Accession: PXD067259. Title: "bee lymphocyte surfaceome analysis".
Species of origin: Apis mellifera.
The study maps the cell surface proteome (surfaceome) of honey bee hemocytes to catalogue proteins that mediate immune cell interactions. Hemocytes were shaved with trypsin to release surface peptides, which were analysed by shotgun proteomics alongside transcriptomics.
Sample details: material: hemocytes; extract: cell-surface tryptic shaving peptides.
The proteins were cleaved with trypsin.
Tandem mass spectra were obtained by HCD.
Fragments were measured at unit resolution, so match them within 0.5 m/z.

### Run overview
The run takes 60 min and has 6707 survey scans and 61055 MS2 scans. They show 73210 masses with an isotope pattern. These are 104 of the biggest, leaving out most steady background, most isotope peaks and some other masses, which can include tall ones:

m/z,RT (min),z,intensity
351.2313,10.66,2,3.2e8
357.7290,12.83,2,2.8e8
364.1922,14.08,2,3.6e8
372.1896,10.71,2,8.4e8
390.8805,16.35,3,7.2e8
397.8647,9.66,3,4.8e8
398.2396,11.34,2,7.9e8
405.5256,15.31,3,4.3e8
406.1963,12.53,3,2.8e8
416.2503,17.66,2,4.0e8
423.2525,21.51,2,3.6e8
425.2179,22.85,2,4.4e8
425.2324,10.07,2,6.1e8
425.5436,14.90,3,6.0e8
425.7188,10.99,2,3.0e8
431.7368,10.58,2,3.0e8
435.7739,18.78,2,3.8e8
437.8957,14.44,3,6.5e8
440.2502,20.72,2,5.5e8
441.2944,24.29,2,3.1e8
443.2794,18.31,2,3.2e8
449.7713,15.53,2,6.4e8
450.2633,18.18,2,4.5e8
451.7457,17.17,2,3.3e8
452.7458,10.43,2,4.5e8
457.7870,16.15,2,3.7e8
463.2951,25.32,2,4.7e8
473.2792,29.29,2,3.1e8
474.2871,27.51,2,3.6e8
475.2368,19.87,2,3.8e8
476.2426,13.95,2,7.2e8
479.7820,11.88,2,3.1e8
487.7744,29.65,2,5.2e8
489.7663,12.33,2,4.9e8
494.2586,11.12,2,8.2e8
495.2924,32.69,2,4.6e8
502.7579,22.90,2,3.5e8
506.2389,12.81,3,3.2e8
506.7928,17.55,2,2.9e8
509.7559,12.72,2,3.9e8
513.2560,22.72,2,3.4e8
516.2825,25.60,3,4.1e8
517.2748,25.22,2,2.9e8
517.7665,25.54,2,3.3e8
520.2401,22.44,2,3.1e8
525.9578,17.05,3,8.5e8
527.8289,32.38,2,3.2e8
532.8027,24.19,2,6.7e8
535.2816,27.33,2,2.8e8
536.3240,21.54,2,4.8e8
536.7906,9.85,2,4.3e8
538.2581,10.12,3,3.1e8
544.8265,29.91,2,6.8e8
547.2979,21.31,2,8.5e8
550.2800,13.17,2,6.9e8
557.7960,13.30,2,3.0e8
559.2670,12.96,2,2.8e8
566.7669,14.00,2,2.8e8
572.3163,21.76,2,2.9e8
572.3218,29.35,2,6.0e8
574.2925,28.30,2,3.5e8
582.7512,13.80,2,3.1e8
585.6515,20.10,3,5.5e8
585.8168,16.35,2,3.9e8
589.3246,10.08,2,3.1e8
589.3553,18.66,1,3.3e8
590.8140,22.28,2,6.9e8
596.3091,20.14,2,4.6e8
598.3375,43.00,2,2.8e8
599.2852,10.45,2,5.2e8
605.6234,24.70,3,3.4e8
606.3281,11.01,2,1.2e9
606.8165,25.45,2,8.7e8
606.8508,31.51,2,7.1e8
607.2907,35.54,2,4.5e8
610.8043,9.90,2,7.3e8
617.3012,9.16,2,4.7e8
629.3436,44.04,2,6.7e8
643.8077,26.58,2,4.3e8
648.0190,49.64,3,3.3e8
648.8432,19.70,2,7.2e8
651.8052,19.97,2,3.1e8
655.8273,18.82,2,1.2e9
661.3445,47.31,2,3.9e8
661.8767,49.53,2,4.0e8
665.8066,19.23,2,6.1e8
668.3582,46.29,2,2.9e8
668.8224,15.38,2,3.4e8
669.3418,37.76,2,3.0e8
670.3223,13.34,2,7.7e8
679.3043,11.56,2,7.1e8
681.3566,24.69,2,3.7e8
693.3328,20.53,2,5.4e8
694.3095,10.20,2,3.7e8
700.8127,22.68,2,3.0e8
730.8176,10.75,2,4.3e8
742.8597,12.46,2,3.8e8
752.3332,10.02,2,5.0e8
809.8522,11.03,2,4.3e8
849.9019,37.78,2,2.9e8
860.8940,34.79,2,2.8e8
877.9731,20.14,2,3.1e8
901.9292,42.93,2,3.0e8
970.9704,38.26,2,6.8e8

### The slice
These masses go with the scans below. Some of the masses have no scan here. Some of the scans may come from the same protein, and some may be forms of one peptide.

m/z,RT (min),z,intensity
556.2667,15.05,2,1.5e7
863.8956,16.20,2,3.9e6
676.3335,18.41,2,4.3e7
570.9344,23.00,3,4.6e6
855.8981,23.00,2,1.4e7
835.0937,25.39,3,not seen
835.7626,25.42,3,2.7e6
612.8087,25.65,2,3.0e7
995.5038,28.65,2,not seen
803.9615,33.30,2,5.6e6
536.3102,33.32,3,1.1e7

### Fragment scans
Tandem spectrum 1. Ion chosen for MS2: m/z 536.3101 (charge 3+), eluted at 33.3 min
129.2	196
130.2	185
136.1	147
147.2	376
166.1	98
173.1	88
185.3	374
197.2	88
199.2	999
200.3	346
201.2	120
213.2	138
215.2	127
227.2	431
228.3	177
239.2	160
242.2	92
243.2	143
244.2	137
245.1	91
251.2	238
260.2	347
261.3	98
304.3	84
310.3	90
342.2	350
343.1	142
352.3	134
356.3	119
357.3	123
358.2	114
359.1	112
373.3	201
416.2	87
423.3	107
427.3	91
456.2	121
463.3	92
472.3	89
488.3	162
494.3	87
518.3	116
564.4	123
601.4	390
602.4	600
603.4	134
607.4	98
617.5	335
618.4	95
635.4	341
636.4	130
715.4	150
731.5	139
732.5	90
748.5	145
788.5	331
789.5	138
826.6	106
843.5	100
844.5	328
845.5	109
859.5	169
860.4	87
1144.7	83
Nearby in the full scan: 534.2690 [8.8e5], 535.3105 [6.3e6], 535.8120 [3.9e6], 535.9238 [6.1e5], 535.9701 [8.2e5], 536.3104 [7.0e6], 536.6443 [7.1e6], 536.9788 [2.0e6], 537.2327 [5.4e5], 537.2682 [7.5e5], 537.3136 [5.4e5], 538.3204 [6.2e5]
Ranked matches:
1. VLIHTALAGNEDLIK (0.99)
From: Basigin (LOC726060, A0A7M7IUP5)
Ions assigned:
129.2	196	?
130.2	185	?
136.1	147	?
147.2	376	y1
166.1	98	?
173.1	88	?
185.3	374	a2
197.2	88	?
199.2	999	?
200.3	346	?
201.2	120	?
213.2	138	b2
215.2	127	?
227.2	431	?
228.3	177	?
239.2	160	?
242.2	92	y2-H2O
243.2	143	y2-NH3
244.2	137	?
245.1	91	?
251.2	238	?
260.2	347	y2
261.3	98	?
304.3	84	?
310.3	90	?
342.2	350	?
343.1	142	?
352.3	134	?
356.3	119	y3-NH3
357.3	123	?
358.2	114	?
359.1	112	?
373.3	201	y3
416.2	87	?
423.3	107	?
427.3	91	?
456.2	121	?
463.3	92	b4
472.3	89	?
488.3	162	y4
494.3	87	?
518.3	116	?
564.4	123	b5
601.4	390	?
602.4	600	?
603.4	134	?
607.4	98	a6
617.5	335	y5
618.4	95	y5 isotope
635.4	341	b6
636.4	130	b6 isotope
715.4	150	?
731.5	139	y6
732.5	90	?
748.5	145	b7
788.5	331	y7
789.5	138	y7 isotope
826.6	106	?
843.5	100	?
844.5	328	?
845.5	109	?
859.5	169	y8
860.4	87	y8 isotope
1144.7	83	y11

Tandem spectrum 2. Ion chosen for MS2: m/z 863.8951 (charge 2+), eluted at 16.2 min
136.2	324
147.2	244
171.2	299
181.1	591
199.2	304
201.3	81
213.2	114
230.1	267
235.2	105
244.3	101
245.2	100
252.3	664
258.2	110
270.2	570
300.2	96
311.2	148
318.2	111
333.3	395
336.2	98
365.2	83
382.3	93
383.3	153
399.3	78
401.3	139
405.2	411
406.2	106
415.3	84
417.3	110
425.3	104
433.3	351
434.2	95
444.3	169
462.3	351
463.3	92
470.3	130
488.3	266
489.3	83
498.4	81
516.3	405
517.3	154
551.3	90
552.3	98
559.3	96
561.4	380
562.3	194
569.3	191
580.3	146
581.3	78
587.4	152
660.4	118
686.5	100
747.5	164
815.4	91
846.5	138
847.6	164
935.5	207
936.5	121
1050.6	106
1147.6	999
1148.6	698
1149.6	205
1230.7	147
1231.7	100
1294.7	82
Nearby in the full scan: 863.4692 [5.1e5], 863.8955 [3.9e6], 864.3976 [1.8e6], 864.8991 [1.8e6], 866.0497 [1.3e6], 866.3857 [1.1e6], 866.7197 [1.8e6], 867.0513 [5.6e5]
Ranked matches:
1. PTAYM[Oxidation]PDSTSVVEGEK (0.99)
From: Basigin (LOC726060, A0A7M7IUP5)
Ions assigned:
136.2	324	imm. Y
147.2	244	y1
171.2	299	a2
181.1	591	b2-H2O
199.2	304	b2
201.3	81	?
213.2	114	?
230.1	267	?
235.2	105	?
244.3	101	?
245.2	100	?
252.3	664	b3-H2O
258.2	110	y2-H2O
270.2	570	b3
300.2	96	?
311.2	148	?
318.2	111	?
333.3	395	y3
336.2	98	?
365.2	83	?
382.3	93	?
383.3	153	?
399.3	78	?
401.3	139	?
405.2	411	?
406.2	106	?
415.3	84	b4-H2O
417.3	110	?
425.3	104	?
433.3	351	b4
434.2	95	b4 isotope
444.3	169	y4-H2O
462.3	351	y4
463.3	92	y4 isotope
470.3	130	?
488.3	266	?
489.3	83	?
498.4	81	?
516.3	405	?
517.3	154	?
551.3	90	?
552.3	98	a5
559.3	96	?
561.4	380	y5
562.3	194	?
569.3	191	?
580.3	146	b5
581.3	78	?
587.4	152	?
660.4	118	y6
686.5	100	?
747.5	164	y7
815.4	91	y15++
846.5	138	?
847.6	164	?
935.5	207	y9
936.5	121	y9 isotope
1050.6	106	y10
1147.6	999	y11
1148.6	698	y11 isotope
1149.6	205	?
1230.7	147	?
1231.7	100	?
1294.7	82	y12

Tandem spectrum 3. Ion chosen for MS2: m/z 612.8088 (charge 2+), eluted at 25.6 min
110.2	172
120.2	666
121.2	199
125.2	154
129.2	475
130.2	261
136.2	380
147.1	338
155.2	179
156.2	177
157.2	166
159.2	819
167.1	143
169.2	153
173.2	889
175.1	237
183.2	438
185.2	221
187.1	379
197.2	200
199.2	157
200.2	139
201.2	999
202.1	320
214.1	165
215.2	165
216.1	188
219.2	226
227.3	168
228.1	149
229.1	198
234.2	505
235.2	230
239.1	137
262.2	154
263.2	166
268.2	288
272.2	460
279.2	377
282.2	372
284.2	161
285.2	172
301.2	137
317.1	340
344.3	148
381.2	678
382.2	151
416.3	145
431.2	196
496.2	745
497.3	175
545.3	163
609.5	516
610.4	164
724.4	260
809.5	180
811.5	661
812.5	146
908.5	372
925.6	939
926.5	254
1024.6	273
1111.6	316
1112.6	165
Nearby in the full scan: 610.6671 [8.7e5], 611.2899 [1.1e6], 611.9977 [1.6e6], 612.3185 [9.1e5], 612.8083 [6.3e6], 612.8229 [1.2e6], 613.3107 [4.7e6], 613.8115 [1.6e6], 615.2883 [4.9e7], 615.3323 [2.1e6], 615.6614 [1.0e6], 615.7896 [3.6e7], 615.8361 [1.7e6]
Ranked matches:
1. LSVNSDIDFSK (0.99)
From: Large ribosomal subunit protein eL22 (552632, A0A7M7TG36)
Ions assigned:
110.2	172	?
120.2	666	imm. F
121.2	199	?
125.2	154	?
129.2	475	y1-H2O
130.2	261	?
136.2	380	?
147.1	338	y1
155.2	179	?
156.2	177	?
157.2	166	?
159.2	819	?
167.1	143	?
169.2	153	?
173.2	889	a2
175.1	237	?
183.2	438	b2-H2O
185.2	221	?
187.1	379	?
197.2	200	?
199.2	157	?
200.2	139	?
201.2	999	b2
202.1	320	?
214.1	165	?
215.2	165	?
216.1	188	?
219.2	226	?
227.3	168	?
228.1	149	?
229.1	198	?
234.2	505	y2
235.2	230	?
239.1	137	?
262.2	154	?
263.2	166	?
268.2	288	?
272.2	460	a3
279.2	377	?
282.2	372	b3-H2O
284.2	161	?
285.2	172	?
301.2	137	?
317.1	340	?
344.3	148	?
381.2	678	y3
382.2	151	y3 isotope
416.3	145	?
431.2	196	?
496.2	745	y4
497.3	175	y4 isotope
545.3	163	?
609.5	516	y5
610.4	164	y5 isotope
724.4	260	y6
809.5	180	?
811.5	661	y7
812.5	146	y7 isotope
908.5	372	?
925.6	939	y8
926.5	254	y8 isotope
1024.6	273	y9
1111.6	316	y10
1112.6	165	y10 isotope

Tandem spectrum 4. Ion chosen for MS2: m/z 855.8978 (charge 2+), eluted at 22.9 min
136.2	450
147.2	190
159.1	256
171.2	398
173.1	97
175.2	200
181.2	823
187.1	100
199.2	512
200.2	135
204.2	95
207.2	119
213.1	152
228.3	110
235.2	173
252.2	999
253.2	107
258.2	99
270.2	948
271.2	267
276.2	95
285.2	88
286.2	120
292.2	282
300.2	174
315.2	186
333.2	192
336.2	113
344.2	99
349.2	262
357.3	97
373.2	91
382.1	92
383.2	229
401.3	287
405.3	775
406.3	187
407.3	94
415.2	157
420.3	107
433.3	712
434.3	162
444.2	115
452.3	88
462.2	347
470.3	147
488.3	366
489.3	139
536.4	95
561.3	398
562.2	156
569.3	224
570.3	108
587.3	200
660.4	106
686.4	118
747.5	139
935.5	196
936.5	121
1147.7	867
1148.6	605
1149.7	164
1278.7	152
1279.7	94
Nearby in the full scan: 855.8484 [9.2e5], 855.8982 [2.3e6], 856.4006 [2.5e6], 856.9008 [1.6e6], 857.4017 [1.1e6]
Against scan 2, this peptide measures about 15.99 Da lighter. The peaks in common include that scan's y1, y3, y4, y5, y6, y7, y9 and y11. Shifted by that mass: that scan's y12 to 1278.7.
Ranked matches:
1. PTAYMPDSTSVVEGEK (0.99)
From: Basigin (LOC726060, A0A7M7IUP5)
Ions assigned:
136.2	450	imm. Y
147.2	190	y1
159.1	256	?
171.2	398	a2
173.1	97	?
175.2	200	?
181.2	823	b2-H2O
187.1	100	?
199.2	512	b2
200.2	135	?
204.2	95	?
207.2	119	?
213.1	152	?
228.3	110	?
235.2	173	?
252.2	999	b3-H2O
253.2	107	?
258.2	99	y2-H2O
270.2	948	b3
271.2	267	?
276.2	95	y2
285.2	88	?
286.2	120	?
292.2	282	?
300.2	174	?
315.2	186	y3-H2O
333.2	192	y3
336.2	113	?
344.2	99	?
349.2	262	?
357.3	97	?
373.2	91	?
382.1	92	?
383.2	229	?
401.3	287	?
405.3	775	a4
406.3	187	?
407.3	94	?
415.2	157	b4-H2O
420.3	107	?
433.3	712	b4
434.3	162	b4 isotope
444.2	115	y4-H2O
452.3	88	?
462.2	347	y4
470.3	147	?
488.3	366	?
489.3	139	?
536.4	95	a5
561.3	398	y5
562.2	156	y5 isotope
569.3	224	?
570.3	108	?
587.3	200	?
660.4	106	y6
686.4	118	?
747.5	139	y7
935.5	196	y9
936.5	121	y9 isotope
1147.7	867	y11
1148.6	605	y11 isotope
1149.7	164	?
1278.7	152	y12
1279.7	94	y12 isotope

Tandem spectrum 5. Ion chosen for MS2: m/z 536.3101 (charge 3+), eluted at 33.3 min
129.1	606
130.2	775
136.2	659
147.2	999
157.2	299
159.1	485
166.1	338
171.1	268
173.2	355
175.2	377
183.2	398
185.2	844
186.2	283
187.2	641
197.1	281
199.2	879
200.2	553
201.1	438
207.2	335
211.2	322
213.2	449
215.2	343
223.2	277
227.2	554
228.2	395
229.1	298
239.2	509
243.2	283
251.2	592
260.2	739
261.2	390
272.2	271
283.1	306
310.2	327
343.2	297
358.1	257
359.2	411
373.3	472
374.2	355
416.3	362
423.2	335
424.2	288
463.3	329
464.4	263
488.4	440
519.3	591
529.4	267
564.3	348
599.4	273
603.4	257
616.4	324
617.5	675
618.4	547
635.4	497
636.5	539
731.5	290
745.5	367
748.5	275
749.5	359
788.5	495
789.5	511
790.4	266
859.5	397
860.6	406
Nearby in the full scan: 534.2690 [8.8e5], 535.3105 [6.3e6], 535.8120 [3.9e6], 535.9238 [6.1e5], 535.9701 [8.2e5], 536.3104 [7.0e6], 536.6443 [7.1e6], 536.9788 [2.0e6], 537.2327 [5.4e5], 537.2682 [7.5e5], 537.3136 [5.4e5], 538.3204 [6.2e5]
Same precursor as scan 1 and at about the same time. Recurring here: that scan's y1, y2, y3, y4, y5, y6, y7 and y8.
Ranked matches:
1. VLIHTALAGNEDLIK (0.99)
From: Basigin (LOC726060, A0A7M7IUP5)
Ions assigned:
129.1	606	y1-H2O
130.2	775	?
136.2	659	?
147.2	999	y1
157.2	299	?
159.1	485	?
166.1	338	?
171.1	268	?
173.2	355	?
175.2	377	?
183.2	398	?
185.2	844	a2
186.2	283	?
187.2	641	?
197.1	281	?
199.2	879	?
200.2	553	?
201.1	438	?
207.2	335	?
211.2	322	?
213.2	449	b2
215.2	343	?
223.2	277	?
227.2	554	?
228.2	395	?
229.1	298	?
239.2	509	?
243.2	283	y2-NH3
251.2	592	?
260.2	739	y2
261.2	390	?
272.2	271	?
283.1	306	?
310.2	327	?
343.2	297	?
358.1	257	?
359.2	411	?
373.3	472	y3
374.2	355	?
416.3	362	?
423.2	335	?
424.2	288	?
463.3	329	b4
464.4	263	?
488.4	440	y4
519.3	591	?
529.4	267	?
564.3	348	b5
599.4	273	y5-H2O
603.4	257	?
616.4	324	?
617.5	675	y5
618.4	547	?
635.4	497	b6
636.5	539	?
731.5	290	y6
745.5	367	?
748.5	275	b7
749.5	359	?
788.5	495	y7
789.5	511	?
790.4	266	?
859.5	397	y8
860.6	406	?

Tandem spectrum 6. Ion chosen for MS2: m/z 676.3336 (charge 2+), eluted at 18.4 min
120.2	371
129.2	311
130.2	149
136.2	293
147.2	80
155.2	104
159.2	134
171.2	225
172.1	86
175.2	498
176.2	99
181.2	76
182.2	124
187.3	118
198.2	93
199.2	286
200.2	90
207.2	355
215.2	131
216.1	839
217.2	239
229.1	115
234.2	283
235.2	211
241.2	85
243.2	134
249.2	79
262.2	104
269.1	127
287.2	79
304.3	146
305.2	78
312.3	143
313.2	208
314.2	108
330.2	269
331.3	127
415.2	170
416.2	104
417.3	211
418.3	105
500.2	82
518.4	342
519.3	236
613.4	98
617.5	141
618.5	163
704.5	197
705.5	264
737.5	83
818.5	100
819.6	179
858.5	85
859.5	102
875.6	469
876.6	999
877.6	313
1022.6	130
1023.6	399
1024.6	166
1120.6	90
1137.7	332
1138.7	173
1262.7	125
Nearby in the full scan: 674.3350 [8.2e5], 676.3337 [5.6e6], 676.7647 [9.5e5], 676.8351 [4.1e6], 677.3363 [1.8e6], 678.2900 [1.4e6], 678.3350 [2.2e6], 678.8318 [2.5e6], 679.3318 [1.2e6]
Ranked matches:
1. TNNFGNSVTLER (0.99)
From: Large ribosomal subunit protein eL22 (552632, A0A7M7TG36)
Ions assigned:
120.2	371	imm. F
129.2	311	?
130.2	149	?
136.2	293	?
147.2	80	?
155.2	104	?
159.2	134	?
171.2	225	?
172.1	86	?
175.2	498	y1
176.2	99	?
181.2	76	?
182.2	124	?
187.3	118	?
198.2	93	b2-H2O
199.2	286	b2-NH3
200.2	90	?
207.2	355	?
215.2	131	?
216.1	839	b2
217.2	239	?
229.1	115	?
234.2	283	?
235.2	211	?
241.2	85	?
243.2	134	?
249.2	79	?
262.2	104	?
269.1	127	?
287.2	79	y2-NH3
304.3	146	y2
305.2	78	?
312.3	143	b3-H2O
313.2	208	b3-NH3
314.2	108	?
330.2	269	b3
331.3	127	?
415.2	170	?
416.2	104	?
417.3	211	y3
418.3	105	?
500.2	82	?
518.4	342	y4
519.3	236	?
613.4	98	?
617.5	141	y5
618.5	163	?
704.5	197	y6
705.5	264	?
737.5	83	?
818.5	100	y7
819.6	179	?
858.5	85	y8-NH3
859.5	102	?
875.6	469	y8
876.6	999	?
877.6	313	?
1022.6	130	y9
1023.6	399	?
1024.6	166	?
1120.6	90	?
1137.7	332	?
1138.7	173	?
1262.7	125	?

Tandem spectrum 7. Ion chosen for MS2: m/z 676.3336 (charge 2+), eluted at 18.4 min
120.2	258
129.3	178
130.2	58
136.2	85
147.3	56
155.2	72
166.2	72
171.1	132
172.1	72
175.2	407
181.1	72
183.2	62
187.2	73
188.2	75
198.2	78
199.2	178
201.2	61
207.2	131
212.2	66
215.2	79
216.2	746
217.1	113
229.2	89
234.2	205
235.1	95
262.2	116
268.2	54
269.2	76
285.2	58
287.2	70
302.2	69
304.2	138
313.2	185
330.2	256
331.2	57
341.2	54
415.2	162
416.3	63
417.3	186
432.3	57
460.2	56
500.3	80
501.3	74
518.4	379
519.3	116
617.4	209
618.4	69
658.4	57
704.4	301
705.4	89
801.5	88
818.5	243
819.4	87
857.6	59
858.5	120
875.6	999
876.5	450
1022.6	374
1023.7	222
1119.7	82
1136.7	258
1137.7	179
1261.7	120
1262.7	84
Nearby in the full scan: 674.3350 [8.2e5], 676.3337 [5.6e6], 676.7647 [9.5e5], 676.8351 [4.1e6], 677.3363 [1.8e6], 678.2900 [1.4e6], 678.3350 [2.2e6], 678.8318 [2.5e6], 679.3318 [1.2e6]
Same precursor as scan 6 and at about the same time. The peaks in common include scan 6's y2, y3, y4, y5, y6, y7, y8 and y9.
Ranked matches:
1. TNNFGNSVTLER (0.99)
From: Large ribosomal subunit protein eL22 (552632, A0A7M7TG36)
Ions assigned:
120.2	258	imm. F
129.3	178	?
130.2	58	?
136.2	85	?
147.3	56	?
155.2	72	?
166.2	72	?
171.1	132	?
172.1	72	?
175.2	407	y1
181.1	72	?
183.2	62	?
187.2	73	?
188.2	75	a2
198.2	78	b2-H2O
199.2	178	b2-NH3
201.2	61	?
207.2	131	?
212.2	66	?
215.2	79	?
216.2	746	b2
217.1	113	?
229.2	89	?
234.2	205	?
235.1	95	?
262.2	116	?
268.2	54	?
269.2	76	?
285.2	58	?
287.2	70	y2-NH3
302.2	69	a3
304.2	138	y2
313.2	185	b3-NH3
330.2	256	b3
331.2	57	?
341.2	54	?
415.2	162	?
416.3	63	?
417.3	186	y3
432.3	57	?
460.2	56	b4-NH3
500.3	80	y4-H2O
501.3	74	?
518.4	379	y4
519.3	116	y4 isotope
617.4	209	y5
618.4	69	y5 isotope
658.4	57	?
704.4	301	y6
705.4	89	y6 isotope
801.5	88	y7-NH3
818.5	243	y7
819.4	87	y7 isotope
857.6	59	y8-H2O
858.5	120	y8-NH3
875.6	999	y8
876.5	450	y8 isotope
1022.6	374	y9
1023.7	222	y9 isotope
1119.7	82	y10-NH3
1136.7	258	y10
1137.7	179	y10 isotope
1261.7	120	?
1262.7	84	?

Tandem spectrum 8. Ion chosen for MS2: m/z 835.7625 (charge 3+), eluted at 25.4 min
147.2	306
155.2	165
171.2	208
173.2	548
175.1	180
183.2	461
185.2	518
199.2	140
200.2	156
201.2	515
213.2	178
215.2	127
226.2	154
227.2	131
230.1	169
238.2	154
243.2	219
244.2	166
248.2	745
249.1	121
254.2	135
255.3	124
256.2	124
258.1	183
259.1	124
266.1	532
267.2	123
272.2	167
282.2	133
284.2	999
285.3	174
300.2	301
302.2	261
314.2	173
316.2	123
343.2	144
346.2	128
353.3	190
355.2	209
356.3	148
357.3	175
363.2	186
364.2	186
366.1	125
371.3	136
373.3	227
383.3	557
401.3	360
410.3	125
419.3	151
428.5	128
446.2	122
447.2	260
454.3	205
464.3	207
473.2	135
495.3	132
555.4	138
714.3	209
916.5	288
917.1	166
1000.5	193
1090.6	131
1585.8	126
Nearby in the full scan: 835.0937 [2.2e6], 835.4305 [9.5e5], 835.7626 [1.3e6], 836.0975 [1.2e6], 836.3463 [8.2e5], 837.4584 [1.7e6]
Ranked matches:
1. VTTVVATPGAGPDRPQEISYTDTK at M+2 (0.90)
From: Glycogen synthase kinase-3 beta isoform X2 (LOC408976, A0A7M7MNZ7)
Ions assigned:
147.2	306	y1
155.2	165	?
171.2	208	?
173.2	548	a2
175.1	180	?
183.2	461	b2-H2O
185.2	518	?
199.2	140	?
200.2	156	?
201.2	515	b2
213.2	178	?
215.2	127	?
226.2	154	?
227.2	131	?
230.1	169	?
238.2	154	?
243.2	219	?
244.2	166	?
248.2	745	y2
249.1	121	?
254.2	135	?
255.3	124	?
256.2	124	?
258.1	183	?
259.1	124	?
266.1	532	?
267.2	123	?
272.2	167	?
282.2	133	?
284.2	999	b3-H2O
285.3	174	?
300.2	301	?
302.2	261	b3
314.2	173	y5++
316.2	123	?
343.2	144	?
346.2	128	y3-NH3
353.3	190	?
355.2	209	?
356.3	148	?
357.3	175	?
363.2	186	y3
364.2	186	?
366.1	125	?
371.3	136	?
373.3	227	a4
383.3	557	b4-H2O
401.3	360	b4
410.3	125	?
419.3	151	?
428.5	128	?
446.2	122	y4-H2O
447.2	260	y4-NH3
454.3	205	?
464.3	207	y4
473.2	135	?
495.3	132	?
555.4	138	?
714.3	209	y6
916.5	288	y17++
917.1	166	?
1000.5	193	?
1090.6	131	?
1585.8	126	?

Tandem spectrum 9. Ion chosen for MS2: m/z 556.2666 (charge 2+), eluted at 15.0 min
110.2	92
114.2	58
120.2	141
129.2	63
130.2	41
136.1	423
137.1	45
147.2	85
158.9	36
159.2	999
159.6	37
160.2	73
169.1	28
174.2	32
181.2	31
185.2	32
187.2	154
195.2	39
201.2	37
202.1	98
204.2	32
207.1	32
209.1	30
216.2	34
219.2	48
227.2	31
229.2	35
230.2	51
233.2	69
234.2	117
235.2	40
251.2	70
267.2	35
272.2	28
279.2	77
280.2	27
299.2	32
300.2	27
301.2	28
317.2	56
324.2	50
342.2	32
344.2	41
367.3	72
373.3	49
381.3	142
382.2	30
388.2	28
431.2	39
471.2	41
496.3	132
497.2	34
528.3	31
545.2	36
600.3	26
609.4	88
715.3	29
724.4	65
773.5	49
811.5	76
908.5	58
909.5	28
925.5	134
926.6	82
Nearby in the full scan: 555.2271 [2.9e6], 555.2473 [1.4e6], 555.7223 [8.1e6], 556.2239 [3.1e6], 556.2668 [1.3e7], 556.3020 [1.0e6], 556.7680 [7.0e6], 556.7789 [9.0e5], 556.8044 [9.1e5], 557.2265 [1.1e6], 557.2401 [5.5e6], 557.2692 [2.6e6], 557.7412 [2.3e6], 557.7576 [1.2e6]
Compared with scan 3, this peptide measures about 113.08 Da lighter. Recurring here: scan 3's y1, y2, y3, y4, y5, y6, y7 and y8.
Ranked matches:
1. SVNSDIDFSK (0.99)
From: Large ribosomal subunit protein eL22 (552632, A0A7M7TG36)
Ions assigned:
110.2	92	?
114.2	58	?
120.2	141	imm. F
129.2	63	y1-H2O
130.2	41	?
136.1	423	?
137.1	45	?
147.2	85	y1
158.9	36	?
159.2	999	a2
159.6	37	?
160.2	73	?
169.1	28	b2-H2O
174.2	32	?
181.2	31	?
185.2	32	?
187.2	154	b2
195.2	39	?
201.2	37	?
202.1	98	?
204.2	32	?
207.1	32	?
209.1	30	?
216.2	34	y2-H2O
219.2	48	?
227.2	31	?
229.2	35	?
230.2	51	?
233.2	69	?
234.2	117	y2
235.2	40	?
251.2	70	?
267.2	35	?
272.2	28	?
279.2	77	?
280.2	27	?
299.2	32	?
300.2	27	?
301.2	28	b3
317.2	56	?
324.2	50	?
342.2	32	?
344.2	41	?
367.3	72	?
373.3	49	?
381.3	142	y3
382.2	30	y3 isotope
388.2	28	?
431.2	39	?
471.2	41	?
496.3	132	y4
497.2	34	y4 isotope
528.3	31	?
545.2	36	?
600.3	26	?
609.4	88	y5
715.3	29	?
724.4	65	y6
773.5	49	?
811.5	76	y7
908.5	58	y8-NH3
909.5	28	y8-NH3 isotope
925.5	134	y8
926.6	82	y8 isotope

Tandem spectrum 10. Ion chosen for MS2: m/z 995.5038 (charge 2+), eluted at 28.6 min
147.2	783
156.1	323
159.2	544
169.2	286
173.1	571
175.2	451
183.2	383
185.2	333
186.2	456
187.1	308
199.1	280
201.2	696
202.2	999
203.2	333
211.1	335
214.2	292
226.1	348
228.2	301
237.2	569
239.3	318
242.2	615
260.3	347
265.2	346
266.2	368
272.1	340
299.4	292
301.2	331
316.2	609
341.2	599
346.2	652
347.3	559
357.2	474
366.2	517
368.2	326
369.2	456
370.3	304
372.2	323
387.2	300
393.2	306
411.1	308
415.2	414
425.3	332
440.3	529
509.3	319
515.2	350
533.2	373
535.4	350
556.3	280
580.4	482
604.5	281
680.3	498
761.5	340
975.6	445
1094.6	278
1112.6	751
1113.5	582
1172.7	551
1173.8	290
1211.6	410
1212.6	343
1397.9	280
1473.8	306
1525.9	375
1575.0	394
Ranked matches:
1. VTYTGASVVHENQAWSIK (0.99)
From: Basigin (LOC726060, A0A7M7IUP5)
Ions assigned:
147.2	783	y1
156.1	323	?
159.2	544	imm. W
169.2	286	?
173.1	571	a2
175.2	451	?
183.2	383	b2-H2O
185.2	333	?
186.2	456	?
187.1	308	?
199.1	280	?
201.2	696	b2
202.2	999	?
203.2	333	?
211.1	335	?
214.2	292	?
226.1	348	?
228.2	301	?
237.2	569	?
239.3	318	?
242.2	615	y2-H2O
260.3	347	y2
265.2	346	?
266.2	368	?
272.1	340	?
299.4	292	?
301.2	331	?
316.2	609	?
341.2	599	?
346.2	652	b3-H2O
347.3	559	y3
357.2	474	?
366.2	517	?
368.2	326	?
369.2	456	?
370.3	304	?
372.2	323	?
387.2	300	?
393.2	306	?
411.1	308	?
415.2	414	?
425.3	332	?
440.3	529	?
509.3	319	?
515.2	350	?
533.2	373	y4
535.4	350	?
556.3	280	?
580.4	482	?
604.5	281	y5
680.3	498	b7
761.5	340	b8-H2O
975.6	445	y8
1094.6	278	y9-H2O
1112.6	751	y9
1113.5	582	y9 isotope
1172.7	551	?
1173.8	290	?
1211.6	410	y10
1212.6	343	y10 isotope
1397.9	280	y12
1473.8	306	?
1525.9	375	y14
1575.0	394	?

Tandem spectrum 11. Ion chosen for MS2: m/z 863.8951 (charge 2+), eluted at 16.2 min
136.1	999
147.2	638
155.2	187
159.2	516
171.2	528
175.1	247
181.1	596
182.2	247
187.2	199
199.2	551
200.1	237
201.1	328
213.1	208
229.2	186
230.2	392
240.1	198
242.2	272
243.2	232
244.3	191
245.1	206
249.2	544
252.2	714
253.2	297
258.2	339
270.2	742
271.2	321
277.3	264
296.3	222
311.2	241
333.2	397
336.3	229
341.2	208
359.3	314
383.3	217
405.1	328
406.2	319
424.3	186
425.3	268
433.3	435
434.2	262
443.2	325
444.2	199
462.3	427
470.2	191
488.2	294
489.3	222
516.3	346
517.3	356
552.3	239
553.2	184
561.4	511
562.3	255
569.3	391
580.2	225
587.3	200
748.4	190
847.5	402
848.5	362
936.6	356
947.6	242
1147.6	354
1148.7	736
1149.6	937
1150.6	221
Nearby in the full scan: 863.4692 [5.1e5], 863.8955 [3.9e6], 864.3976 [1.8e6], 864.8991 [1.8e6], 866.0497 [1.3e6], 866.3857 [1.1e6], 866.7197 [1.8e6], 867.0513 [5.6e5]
Same precursor as scan 2 and at about the same time. Shared peaks include scan 2's b3, b4, b5, y1, y3, y4, y5 and y11.
Ranked matches:
1. PTAYM[Oxidation]PDSTSVVEGEK (0.99)
From: Basigin (LOC726060, A0A7M7IUP5)
Ions assigned:
136.1	999	imm. Y
147.2	638	y1
155.2	187	?
159.2	516	?
171.2	528	a2
175.1	247	?
181.1	596	b2-H2O
182.2	247	?
187.2	199	?
199.2	551	b2
200.1	237	?
201.1	328	?
213.1	208	?
229.2	186	?
230.2	392	?
240.1	198	?
242.2	272	a3
243.2	232	?
244.3	191	?
245.1	206	?
249.2	544	?
252.2	714	b3-H2O
253.2	297	?
258.2	339	?
270.2	742	b3
271.2	321	?
277.3	264	?
296.3	222	?
311.2	241	?
333.2	397	y3
336.3	229	?
341.2	208	?
359.3	314	?
383.3	217	?
405.1	328	?
406.2	319	?
424.3	186	?
425.3	268	?
433.3	435	b4
434.2	262	?
443.2	325	?
444.2	199	?
462.3	427	y4
470.2	191	?
488.2	294	?
489.3	222	?
516.3	346	?
517.3	356	?
552.3	239	a5
553.2	184	?
561.4	511	y5
562.3	255	?
569.3	391	?
580.2	225	b5
587.3	200	?
748.4	190	?
847.5	402	?
848.5	362	y8
936.6	356	?
947.6	242	?
1147.6	354	y11
1148.7	736	?
1149.6	937	?
1150.6	221	?

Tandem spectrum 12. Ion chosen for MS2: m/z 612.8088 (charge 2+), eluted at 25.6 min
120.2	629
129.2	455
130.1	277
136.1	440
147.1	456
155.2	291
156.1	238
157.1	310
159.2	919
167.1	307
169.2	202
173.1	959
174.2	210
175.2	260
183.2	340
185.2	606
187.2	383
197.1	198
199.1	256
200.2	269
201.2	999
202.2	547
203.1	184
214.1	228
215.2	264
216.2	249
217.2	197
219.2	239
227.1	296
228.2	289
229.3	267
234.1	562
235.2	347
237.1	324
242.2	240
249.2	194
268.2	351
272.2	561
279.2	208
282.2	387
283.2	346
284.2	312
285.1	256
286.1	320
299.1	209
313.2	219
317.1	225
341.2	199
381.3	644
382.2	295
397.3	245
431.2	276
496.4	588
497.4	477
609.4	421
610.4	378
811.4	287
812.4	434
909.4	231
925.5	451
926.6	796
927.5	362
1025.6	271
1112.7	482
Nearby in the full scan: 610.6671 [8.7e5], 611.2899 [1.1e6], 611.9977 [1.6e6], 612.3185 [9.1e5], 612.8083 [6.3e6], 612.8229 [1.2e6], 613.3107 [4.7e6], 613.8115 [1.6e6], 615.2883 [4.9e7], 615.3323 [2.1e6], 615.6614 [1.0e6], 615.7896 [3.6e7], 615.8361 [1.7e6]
The same precursor as scan 3 and at about the same time. The peaks in common include that scan's b2, y1, y2, y3, y4, y5, y7 and y8.
Ranked matches:
1. LSVNSDIDFSK (0.99)
From: Large ribosomal subunit protein eL22 (552632, A0A7M7TG36)
Ions assigned:
120.2	629	imm. F
129.2	455	y1-H2O
130.1	277	?
136.1	440	?
147.1	456	y1
155.2	291	?
156.1	238	?
157.1	310	?
159.2	919	?
167.1	307	?
169.2	202	?
173.1	959	a2
174.2	210	?
175.2	260	?
183.2	340	b2-H2O
185.2	606	?
187.2	383	?
197.1	198	?
199.1	256	?
200.2	269	?
201.2	999	b2
202.2	547	?
203.1	184	?
214.1	228	?
215.2	264	?
216.2	249	?
217.2	197	?
219.2	239	?
227.1	296	?
228.2	289	?
229.3	267	?
234.1	562	y2
235.2	347	?
237.1	324	?
242.2	240	?
249.2	194	?
268.2	351	?
272.2	561	a3
279.2	208	?
282.2	387	b3-H2O
283.2	346	?
284.2	312	?
285.1	256	?
286.1	320	?
299.1	209	?
313.2	219	?
317.1	225	?
341.2	199	?
381.3	644	y3
382.2	295	?
397.3	245	b4-NH3
431.2	276	?
496.4	588	y4
497.4	477	?
609.4	421	y5
610.4	378	?
811.4	287	y7
812.4	434	?
909.4	231	?
925.5	451	y8
926.6	796	?
927.5	362	?
1025.6	271	?
1112.7	482	?

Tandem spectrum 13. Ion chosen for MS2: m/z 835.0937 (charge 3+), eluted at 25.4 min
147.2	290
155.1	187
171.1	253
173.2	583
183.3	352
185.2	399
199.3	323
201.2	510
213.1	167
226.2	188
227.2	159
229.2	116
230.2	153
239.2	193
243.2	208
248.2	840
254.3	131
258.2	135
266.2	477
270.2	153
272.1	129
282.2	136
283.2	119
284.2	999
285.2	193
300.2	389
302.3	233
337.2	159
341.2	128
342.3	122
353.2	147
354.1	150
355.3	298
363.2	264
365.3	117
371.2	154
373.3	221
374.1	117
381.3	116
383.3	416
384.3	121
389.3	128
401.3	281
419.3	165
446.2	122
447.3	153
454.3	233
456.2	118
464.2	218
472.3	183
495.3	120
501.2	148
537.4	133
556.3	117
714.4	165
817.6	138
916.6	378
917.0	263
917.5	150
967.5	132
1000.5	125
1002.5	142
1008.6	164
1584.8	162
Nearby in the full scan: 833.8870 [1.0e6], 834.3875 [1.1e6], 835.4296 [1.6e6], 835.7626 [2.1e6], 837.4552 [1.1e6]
Ranked matches:
1. VTTVVATPGAGPDRPQEISYTDTK (0.90)
From: Glycogen synthase kinase-3 beta isoform X2 (LOC408976, A0A7M7MNZ7)
Ions assigned:
147.2	290	y1
155.1	187	?
171.1	253	?
173.2	583	a2
183.3	352	?
185.2	399	?
199.3	323	?
201.2	510	b2
213.1	167	?
226.2	188	?
227.2	159	?
229.2	116	?
230.2	153	y2-H2O
239.2	193	?
243.2	208	?
248.2	840	y2
254.3	131	?
258.2	135	?
266.2	477	?
270.2	153	?
272.1	129	?
282.2	136	?
283.2	119	?
284.2	999	b3-H2O
285.2	193	?
300.2	389	?
302.3	233	b3
337.2	159	?
341.2	128	?
342.3	122	?
353.2	147	?
354.1	150	?
355.3	298	?
363.2	264	y3
365.3	117	?
371.2	154	?
373.3	221	a4
374.1	117	?
381.3	116	?
383.3	416	b4-H2O
384.3	121	b4-H2O isotope
389.3	128	?
401.3	281	b4
419.3	165	?
446.2	122	y4-H2O
447.3	153	y4-NH3
454.3	233	?
456.2	118	?
464.2	218	y4
472.3	183	?
495.3	120	?
501.2	148	?
537.4	133	?
556.3	117	?
714.4	165	y6
817.6	138	?
916.6	378	y17++
917.0	263	?
917.5	150	?
967.5	132	y18++
1000.5	125	?
1002.5	142	y19++
1008.6	164	?
1584.8	162	?

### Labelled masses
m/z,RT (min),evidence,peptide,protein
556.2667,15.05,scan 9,SVNSDIDFSK,Large ribosomal subunit protein eL22 (A0A7M7TG36)
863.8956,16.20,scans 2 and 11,PTAYM[Oxidation]PDSTSVVEGEK,Basigin (A0A7M7IUP5)
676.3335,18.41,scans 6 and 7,TNNFGNSVTLER,Large ribosomal subunit protein eL22 (A0A7M7TG36)
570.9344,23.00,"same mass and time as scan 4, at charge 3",PTAYMPDSTSVVEGEK,Basigin (A0A7M7IUP5)
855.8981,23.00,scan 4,PTAYMPDSTSVVEGEK,Basigin (A0A7M7IUP5)
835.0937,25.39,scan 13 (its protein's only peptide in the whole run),VTTVVATPGAGPDRPQEISYTDTK,Glycogen synthase kinase-3 beta isoform X2 (A0A7M7MNZ7) (rests on one peptide)
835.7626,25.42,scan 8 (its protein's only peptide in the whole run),VTTVVATPGAGPDRPQEISYTDTK at M+2,Glycogen synthase kinase-3 beta isoform X2 (A0A7M7MNZ7) (rests on one peptide)
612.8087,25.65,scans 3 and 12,LSVNSDIDFSK,Large ribosomal subunit protein eL22 (A0A7M7TG36)
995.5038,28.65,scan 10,VTYTGASVVHENQAWSIK,Basigin (A0A7M7IUP5)
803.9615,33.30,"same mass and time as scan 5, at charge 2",VLIHTALAGNEDLIK,Basigin (A0A7M7IUP5)
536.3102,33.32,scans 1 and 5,VLIHTALAGNEDLIK,Basigin (A0A7M7IUP5)

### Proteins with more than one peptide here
- Scans 1, 2, 4, 5, 10 and 11: 3 peptides of Basigin (LOC726060, A0A7M7IUP5). These scans cover residues 25-42, 146-160 and 198-213 of its 358 residues.
- Scans 3, 6, 7, 9 and 12: 3 peptides of Large ribosomal subunit protein eL22 (552632, A0A7M7TG36). These scans cover residues 64-75 and 80-90 of its 139 residues.